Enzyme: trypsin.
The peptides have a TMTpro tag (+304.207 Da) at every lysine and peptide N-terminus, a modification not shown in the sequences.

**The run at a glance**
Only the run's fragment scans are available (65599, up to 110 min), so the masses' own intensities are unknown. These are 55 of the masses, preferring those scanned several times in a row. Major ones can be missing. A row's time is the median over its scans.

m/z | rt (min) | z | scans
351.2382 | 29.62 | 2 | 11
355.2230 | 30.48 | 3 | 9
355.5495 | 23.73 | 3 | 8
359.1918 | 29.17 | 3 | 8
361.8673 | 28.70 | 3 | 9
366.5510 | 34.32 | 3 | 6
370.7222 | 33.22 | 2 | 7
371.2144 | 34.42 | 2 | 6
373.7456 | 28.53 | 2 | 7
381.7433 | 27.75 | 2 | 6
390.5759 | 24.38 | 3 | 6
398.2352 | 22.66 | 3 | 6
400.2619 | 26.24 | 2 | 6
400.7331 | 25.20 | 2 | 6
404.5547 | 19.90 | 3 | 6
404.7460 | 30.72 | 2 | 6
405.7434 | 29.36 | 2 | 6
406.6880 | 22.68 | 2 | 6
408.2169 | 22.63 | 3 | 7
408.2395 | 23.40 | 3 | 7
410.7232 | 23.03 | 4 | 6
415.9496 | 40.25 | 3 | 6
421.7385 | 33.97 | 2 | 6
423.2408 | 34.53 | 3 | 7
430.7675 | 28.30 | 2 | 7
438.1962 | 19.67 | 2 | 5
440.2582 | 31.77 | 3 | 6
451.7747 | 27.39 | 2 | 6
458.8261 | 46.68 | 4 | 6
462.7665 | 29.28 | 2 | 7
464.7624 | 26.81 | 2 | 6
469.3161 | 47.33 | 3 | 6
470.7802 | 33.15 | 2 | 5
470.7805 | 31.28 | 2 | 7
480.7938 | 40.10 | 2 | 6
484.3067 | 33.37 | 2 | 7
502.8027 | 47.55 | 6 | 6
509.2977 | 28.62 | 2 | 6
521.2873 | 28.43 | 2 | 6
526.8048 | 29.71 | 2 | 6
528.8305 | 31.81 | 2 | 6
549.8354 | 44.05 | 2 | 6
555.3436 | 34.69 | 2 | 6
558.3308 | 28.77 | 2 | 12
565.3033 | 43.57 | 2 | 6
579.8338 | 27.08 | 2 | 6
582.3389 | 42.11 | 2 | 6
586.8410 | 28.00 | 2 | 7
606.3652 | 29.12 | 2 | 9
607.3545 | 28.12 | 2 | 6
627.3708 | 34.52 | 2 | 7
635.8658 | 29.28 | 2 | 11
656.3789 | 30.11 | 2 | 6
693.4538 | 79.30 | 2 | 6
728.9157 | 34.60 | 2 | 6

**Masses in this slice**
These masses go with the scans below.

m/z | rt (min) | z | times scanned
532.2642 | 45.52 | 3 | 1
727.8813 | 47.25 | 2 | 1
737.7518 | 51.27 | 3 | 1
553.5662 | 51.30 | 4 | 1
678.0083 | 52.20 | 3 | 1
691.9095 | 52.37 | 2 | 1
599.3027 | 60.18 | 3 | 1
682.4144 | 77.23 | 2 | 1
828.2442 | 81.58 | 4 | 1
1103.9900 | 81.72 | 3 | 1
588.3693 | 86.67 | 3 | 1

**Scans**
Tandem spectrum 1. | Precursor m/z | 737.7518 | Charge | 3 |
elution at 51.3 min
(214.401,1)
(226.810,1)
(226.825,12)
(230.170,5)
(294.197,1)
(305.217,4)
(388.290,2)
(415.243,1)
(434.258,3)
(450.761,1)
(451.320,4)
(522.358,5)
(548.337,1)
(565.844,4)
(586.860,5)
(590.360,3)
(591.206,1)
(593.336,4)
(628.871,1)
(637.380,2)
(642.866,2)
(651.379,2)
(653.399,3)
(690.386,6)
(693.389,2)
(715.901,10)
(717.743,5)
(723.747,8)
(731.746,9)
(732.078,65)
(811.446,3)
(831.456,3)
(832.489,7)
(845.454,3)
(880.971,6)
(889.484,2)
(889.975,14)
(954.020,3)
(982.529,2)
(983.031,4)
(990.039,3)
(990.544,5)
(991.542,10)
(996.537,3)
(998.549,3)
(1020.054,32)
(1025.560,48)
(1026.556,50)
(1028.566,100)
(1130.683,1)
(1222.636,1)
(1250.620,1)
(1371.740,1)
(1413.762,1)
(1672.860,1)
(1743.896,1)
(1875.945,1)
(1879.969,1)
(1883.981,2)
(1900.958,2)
Peaks accounted for:
451.320,y1
522.358,y2
653.399,y3
690.386,y9^2+
811.446,y11^2+
593.336,y12^3+
434.258,b1
590.360,b2
832.489,b4
586.860,b7^2+
651.379,b8^2+
715.901,b9^2+
845.454,b11^2+
880.971,b12^2+
642.866,b8-NH3^2+
1413.762,b9-NH3
1672.860,b11-NH3
1743.896,b12-NH3
731.746,prec-H2O^3+
732.078,prec-NH3^3+
305.217,cleaved tag
Sequence: ERLEALREEQMAK (99%)

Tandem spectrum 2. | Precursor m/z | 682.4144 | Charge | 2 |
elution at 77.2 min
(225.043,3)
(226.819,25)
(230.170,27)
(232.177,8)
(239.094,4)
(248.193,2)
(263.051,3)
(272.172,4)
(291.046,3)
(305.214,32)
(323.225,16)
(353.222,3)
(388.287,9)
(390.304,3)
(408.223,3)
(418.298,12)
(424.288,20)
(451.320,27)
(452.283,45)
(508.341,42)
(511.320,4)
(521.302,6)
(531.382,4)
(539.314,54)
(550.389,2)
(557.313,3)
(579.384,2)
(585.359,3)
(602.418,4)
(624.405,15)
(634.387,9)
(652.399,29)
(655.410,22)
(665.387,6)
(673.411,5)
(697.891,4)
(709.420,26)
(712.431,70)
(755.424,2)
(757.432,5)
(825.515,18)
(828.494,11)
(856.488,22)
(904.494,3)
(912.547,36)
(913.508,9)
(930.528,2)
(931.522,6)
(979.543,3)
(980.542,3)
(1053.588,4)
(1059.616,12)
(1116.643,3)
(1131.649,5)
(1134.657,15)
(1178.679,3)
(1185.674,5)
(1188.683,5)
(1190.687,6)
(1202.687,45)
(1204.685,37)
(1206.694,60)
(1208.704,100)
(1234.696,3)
Peaks accounted for:
451.320,y1
508.341,y2
655.410,y3
712.431,y4
825.515,y5
912.547,y6
452.283,b1
539.314,b2
652.399,b3
709.420,b4
856.488,b5
913.508,b6
521.302,b2-H2O
634.387,b3-H2O
424.288,a1
511.320,a2
624.405,a3
828.494,a5
673.411,prec-H2O^2+
305.214,cleaved tag
Sequence: FSIGFGK (60%); else FSLGFGK (35%)

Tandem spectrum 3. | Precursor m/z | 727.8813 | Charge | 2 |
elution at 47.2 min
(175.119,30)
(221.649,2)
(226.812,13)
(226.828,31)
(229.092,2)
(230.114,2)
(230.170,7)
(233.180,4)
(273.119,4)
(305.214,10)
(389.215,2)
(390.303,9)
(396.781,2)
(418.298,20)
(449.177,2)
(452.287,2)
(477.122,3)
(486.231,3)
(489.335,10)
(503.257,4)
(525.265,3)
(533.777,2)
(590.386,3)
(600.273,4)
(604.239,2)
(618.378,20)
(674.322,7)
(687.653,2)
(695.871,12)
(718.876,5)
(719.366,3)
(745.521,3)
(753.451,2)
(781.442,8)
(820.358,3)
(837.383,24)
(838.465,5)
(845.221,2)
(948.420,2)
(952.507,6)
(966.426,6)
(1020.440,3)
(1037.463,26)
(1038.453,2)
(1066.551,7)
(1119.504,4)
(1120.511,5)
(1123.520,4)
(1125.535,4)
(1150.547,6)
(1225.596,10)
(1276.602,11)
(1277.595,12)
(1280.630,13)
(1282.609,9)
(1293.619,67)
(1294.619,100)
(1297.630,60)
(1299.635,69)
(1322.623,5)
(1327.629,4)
Peaks accounted for:
175.119,y1
389.215,y3
503.257,y4
674.322,y6
837.383,y7
966.426,y8
1037.463,y9
418.298,b1
489.335,b2
618.378,b3
781.442,b4
838.465,b5
952.507,b6
1066.551,b7
273.119,y2-NH3
486.231,y4-NH3
600.273,y5-NH3
820.358,y7-NH3
948.420,y8-H2O
1020.440,y9-NH3
390.303,a1
590.386,a3
753.451,a4
718.876,prec-H2O^2+
719.366,prec-NH3^2+
449.177,internal YGNN
305.214,cleaved tag
Sequence: LAEYGNNVDR (99%)

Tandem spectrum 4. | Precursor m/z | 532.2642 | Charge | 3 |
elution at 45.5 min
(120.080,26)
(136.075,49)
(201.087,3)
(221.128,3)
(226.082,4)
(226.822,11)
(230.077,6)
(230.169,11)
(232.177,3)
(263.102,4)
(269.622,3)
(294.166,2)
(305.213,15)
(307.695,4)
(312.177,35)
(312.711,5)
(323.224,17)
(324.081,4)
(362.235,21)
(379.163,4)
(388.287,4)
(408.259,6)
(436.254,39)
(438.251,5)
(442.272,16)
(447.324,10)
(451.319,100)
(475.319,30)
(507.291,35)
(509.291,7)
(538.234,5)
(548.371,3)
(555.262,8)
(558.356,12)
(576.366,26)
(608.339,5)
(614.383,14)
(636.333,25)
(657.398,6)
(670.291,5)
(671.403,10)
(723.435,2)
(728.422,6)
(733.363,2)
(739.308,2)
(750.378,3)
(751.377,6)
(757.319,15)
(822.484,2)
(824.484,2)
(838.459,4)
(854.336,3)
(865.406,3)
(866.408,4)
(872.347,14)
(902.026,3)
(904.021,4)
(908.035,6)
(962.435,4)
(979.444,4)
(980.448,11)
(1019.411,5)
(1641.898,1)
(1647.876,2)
Peaks accounted for:
312.177,y2
555.262,y4
670.291,y5
757.319,y6
379.163,y6^2+
872.347,y7
1019.411,y8
362.235,b1
475.319,b2
576.366,b3
723.435,b4
838.459,b5
294.166,y2-H2O
538.234,y4-NH3
269.622,y4-NH3^2+
739.308,y6-H2O
854.336,y7-H2O
558.356,b3-H2O
447.324,a2
548.371,a3
120.080,F immonium
305.213,cleaved tag
Sequence: GITFDSDQDHR (99%)

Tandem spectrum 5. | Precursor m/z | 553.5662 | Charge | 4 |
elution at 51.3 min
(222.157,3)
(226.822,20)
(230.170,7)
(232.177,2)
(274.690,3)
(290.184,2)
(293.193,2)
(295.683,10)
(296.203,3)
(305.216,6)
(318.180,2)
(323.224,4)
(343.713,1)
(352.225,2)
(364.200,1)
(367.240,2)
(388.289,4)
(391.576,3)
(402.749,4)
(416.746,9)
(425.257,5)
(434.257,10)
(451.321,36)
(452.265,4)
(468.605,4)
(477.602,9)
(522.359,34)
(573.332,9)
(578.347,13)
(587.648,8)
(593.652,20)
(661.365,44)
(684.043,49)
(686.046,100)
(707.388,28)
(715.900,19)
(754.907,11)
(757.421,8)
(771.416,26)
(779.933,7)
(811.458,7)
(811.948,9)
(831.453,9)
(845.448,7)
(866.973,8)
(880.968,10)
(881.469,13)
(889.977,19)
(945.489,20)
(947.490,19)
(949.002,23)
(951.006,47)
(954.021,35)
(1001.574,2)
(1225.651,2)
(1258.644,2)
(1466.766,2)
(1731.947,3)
Same neutral mass as scan 1, at another charge and at about the same time. Recurring here: scan 1's b1, b9^2+, b11^2+, b12^2+, y1 and y2.
Peaks accounted for:
451.321,y1
522.359,y2
754.907,y10^2+
434.257,b1
295.683,b2^2+
352.225,b3^2+
416.746,b4^2+
452.265,b5^2+
391.576,b7^3+
715.900,b9^2+
477.602,b9^3+
779.933,b10^2+
845.448,b11^2+
880.968,b12^2+
587.648,b12^3+
573.332,b2-NH3
343.713,b3-NH3^2+
578.347,b7-NH3^2+
707.388,b9-NH3^2+
771.416,b10-NH3^2+
305.216,cleaved tag
881.469,b12^2+ M+1
Sequence: ERLEALREEQMAK (99%)

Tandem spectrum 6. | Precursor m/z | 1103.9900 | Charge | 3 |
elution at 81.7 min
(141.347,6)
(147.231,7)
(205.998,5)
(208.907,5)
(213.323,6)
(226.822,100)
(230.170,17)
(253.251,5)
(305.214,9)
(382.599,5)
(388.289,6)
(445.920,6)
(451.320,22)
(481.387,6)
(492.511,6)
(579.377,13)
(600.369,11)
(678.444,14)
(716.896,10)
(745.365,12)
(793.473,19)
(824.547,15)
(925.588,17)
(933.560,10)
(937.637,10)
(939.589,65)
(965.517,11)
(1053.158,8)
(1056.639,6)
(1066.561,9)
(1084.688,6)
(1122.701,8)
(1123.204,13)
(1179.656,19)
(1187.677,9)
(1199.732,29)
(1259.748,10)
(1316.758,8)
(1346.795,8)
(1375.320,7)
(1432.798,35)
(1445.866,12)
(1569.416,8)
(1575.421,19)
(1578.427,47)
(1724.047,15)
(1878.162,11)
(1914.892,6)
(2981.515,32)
Peaks accounted for:
451.320,y1
579.377,y2
678.444,y3
793.473,y4
965.517,y6
1066.561,y7
1179.656,y8
1432.798,y11
716.896,y11^2+
824.547,b2
937.637,b3
1084.688,b4
1199.732,b5
600.369,b5^2+
1346.795,b6
1445.866,b7
1878.162,b8
939.589,b8^2+
1122.701,b12^2+
1316.758,b16^2+
305.214,cleaved tag
1123.204,b12^2+ M+1
Sequence: SKIFDFVKPGVITGDDVQK (99%)

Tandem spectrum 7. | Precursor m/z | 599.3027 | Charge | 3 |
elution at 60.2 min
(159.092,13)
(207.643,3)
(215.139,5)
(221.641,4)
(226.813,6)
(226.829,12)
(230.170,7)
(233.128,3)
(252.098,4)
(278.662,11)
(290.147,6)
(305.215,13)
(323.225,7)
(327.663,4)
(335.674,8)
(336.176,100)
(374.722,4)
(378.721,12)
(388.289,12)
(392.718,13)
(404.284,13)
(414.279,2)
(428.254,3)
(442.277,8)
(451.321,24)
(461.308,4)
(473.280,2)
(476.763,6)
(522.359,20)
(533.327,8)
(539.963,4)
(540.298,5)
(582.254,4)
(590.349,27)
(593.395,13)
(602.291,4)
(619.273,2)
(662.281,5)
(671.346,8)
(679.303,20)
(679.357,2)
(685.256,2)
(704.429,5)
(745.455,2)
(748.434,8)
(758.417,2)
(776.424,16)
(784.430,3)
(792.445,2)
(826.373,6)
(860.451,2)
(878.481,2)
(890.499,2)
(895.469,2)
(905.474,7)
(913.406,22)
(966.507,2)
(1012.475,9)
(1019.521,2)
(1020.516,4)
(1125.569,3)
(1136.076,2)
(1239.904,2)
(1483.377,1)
Peaks accounted for:
290.147,y2
582.254,y4
679.303,y5
826.373,y6
913.406,y7
1012.475,y8
1125.569,y9
442.277,b1
221.641,b1^2+
278.662,b2^2+
671.346,b3
336.176,b3^2+
784.430,b4
392.718,b4^2+
662.281,y5-NH3
327.663,b3-NH3^2+
476.763,b6-H2O^2+
414.279,a1
305.215,cleaved tag
Sequence: HNDLVSFPYEDR (99%)

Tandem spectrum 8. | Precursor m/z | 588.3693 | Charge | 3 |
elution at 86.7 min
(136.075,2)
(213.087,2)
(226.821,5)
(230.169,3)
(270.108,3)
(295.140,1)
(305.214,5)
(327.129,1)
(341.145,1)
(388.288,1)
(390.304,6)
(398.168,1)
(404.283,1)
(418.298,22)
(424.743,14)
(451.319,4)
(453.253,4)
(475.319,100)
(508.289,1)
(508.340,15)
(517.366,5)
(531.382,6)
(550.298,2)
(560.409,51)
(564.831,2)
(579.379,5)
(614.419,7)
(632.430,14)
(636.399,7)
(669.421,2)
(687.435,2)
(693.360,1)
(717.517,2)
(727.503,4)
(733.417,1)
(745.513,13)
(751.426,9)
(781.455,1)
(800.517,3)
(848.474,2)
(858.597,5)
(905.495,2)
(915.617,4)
Peaks accounted for:
451.319,y1
508.340,y2
579.379,y3
636.399,y4
751.426,y5
848.474,y6
424.743,y6^2+
905.495,y7
453.253,y7^2+
418.298,b1
531.382,b2
632.430,b3
745.513,b4
858.597,b5
915.617,b6
614.419,b3-H2O
727.503,b4-H2O
390.304,a1
717.517,a4
213.087,internal PN[+0.9840]
270.108,internal GPN[+0.9840]
327.129,internal GPN[+0.9840]G
341.145,internal PN[+0.9840]GA
398.168,internal PN[+0.9840]GAG
305.214,cleaved tag
Sequence: ILTLLGPN[+0.9840]GAGK (99%)

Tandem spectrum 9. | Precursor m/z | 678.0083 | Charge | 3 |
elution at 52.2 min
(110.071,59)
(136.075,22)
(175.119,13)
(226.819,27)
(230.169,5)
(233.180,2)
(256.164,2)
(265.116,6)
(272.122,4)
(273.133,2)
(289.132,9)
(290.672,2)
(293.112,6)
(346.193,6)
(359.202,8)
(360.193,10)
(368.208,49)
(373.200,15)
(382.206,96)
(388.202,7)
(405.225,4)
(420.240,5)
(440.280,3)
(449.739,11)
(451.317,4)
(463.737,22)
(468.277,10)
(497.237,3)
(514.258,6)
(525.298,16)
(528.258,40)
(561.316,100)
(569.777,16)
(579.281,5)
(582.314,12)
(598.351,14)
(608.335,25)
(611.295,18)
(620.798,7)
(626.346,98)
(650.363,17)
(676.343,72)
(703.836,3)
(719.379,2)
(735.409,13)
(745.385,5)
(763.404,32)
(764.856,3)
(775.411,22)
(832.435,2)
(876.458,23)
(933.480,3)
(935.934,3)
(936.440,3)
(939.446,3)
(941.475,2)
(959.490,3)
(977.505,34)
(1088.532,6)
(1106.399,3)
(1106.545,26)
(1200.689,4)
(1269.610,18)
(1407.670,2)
Peaks accounted for:
175.119,y1
405.225,y3
561.316,y5
676.343,y6
775.411,y7
876.458,y8
977.505,y9
1106.545,y10
1269.610,y11
703.836,y12^2+
468.277,b1
525.298,b2
626.346,b3
763.404,b4
382.206,b4^2+
463.737,b5^2+
528.258,b6^2+
764.856,b11^2+
289.132,y2-NH3
388.202,y3-NH3
959.490,y9-H2O
1088.532,y10-H2O
608.335,b3-H2O
373.200,b4-H2O^2+
569.777,b7-H2O^2+
440.280,a1
598.351,a3
735.409,a4
256.164,internal GVV
265.116,internal YE-CO
272.122,internal VN[+0.9840]G
293.112,internal YE
110.071,H immonium
136.075,Y immonium
Sequence: YGTHYETTVN[+0.9840]GVVMR (99%)

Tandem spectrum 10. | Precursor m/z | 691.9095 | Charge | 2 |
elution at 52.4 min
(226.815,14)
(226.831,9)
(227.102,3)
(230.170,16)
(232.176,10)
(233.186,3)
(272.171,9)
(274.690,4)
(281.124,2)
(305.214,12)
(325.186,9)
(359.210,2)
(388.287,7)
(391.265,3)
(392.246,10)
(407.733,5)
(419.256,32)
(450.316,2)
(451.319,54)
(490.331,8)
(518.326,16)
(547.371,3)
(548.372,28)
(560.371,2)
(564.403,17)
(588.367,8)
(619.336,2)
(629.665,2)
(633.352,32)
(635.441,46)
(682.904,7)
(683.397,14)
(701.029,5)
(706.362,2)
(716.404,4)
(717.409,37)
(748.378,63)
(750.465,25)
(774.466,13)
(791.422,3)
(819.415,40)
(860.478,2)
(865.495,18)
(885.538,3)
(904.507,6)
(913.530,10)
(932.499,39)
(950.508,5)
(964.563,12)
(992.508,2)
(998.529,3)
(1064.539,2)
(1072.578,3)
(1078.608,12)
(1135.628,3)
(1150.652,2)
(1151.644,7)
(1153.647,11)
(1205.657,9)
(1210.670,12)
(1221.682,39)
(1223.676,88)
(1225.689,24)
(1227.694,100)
Peaks accounted for:
451.319,y1
564.403,y2
635.441,y3
750.465,y4
865.495,y5
964.563,y6
419.256,b1
518.326,b2
633.352,b3
748.378,b4
819.415,b5
932.499,b6
547.371,y2-NH3
391.265,a1
490.331,a2
791.422,a5
904.507,a6
682.904,prec-H2O^2+
683.397,prec-NH3^2+
305.214,cleaved tag
Sequence: NVDDALK (99%)

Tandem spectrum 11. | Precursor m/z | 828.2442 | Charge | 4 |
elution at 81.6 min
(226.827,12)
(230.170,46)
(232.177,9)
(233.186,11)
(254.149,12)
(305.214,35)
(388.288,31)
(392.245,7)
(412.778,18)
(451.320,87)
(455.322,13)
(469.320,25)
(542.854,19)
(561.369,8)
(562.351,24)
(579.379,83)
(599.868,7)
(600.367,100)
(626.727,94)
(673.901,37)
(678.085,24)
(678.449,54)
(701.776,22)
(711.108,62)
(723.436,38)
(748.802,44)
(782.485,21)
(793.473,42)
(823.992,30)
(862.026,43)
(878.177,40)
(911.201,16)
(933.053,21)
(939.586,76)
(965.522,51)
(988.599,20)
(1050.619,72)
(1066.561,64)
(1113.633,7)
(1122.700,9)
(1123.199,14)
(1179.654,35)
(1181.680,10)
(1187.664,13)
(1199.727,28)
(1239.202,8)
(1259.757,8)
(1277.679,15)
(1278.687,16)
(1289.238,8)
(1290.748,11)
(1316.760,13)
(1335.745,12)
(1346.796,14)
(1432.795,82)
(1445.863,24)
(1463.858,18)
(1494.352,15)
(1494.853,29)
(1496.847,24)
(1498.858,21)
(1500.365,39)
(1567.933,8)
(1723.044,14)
The same neutral mass as scan 6, at another charge and at about the same time. Recurring here: that scan's y1, y2, y3, y4, y6, y7, y8 and y11.
Peaks accounted for:
451.320,y1
579.379,y2
678.449,y3
793.473,y4
965.522,y6
1066.561,y7
1179.654,y8
1335.745,y10
1432.795,y11
933.053,y12^2+
1113.633,y15^2+
392.245,b1
412.778,b2^2+
469.320,b3^2+
542.854,b4^2+
1199.727,b5
600.367,b5^2+
1346.796,b6
673.901,b6^2+
1445.863,b7
723.436,b7^2+
939.586,b8^2+
626.727,b8^3+
678.085,b10^3+
711.108,b11^3+
1122.700,b12^2+
748.802,b12^3+
782.485,b13^3+
1316.760,b16^2+
878.177,b16^3+
911.201,b17^3+
561.369,y2-H2O
562.351,y2-NH3
823.992,prec-NH3^4+
254.149,internal PGV
305.214,cleaved tag
1123.199,b12^2+ M+1
Sequence: SKIFDFVKPGVITGDDVQK (99%)

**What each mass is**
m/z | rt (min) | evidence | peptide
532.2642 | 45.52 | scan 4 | GITFDSDQDHR
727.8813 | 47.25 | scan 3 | LAEYGNNVDR
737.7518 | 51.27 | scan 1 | ERLEALREEQMAK
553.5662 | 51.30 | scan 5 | ERLEALREEQMAK
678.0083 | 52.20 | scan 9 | YGTHYETTVN[+0.9840]GVVMR
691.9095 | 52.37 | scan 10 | NVDDALK
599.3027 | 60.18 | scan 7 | HNDLVSFPYEDR
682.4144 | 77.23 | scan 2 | FSIGFGK (I or L uncertain)
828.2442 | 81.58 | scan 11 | SKIFDFVKPGVITGDDVQK
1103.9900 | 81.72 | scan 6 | SKIFDFVKPGVITGDDVQK
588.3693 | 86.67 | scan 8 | ILTLLGPN[+0.9840]GAGK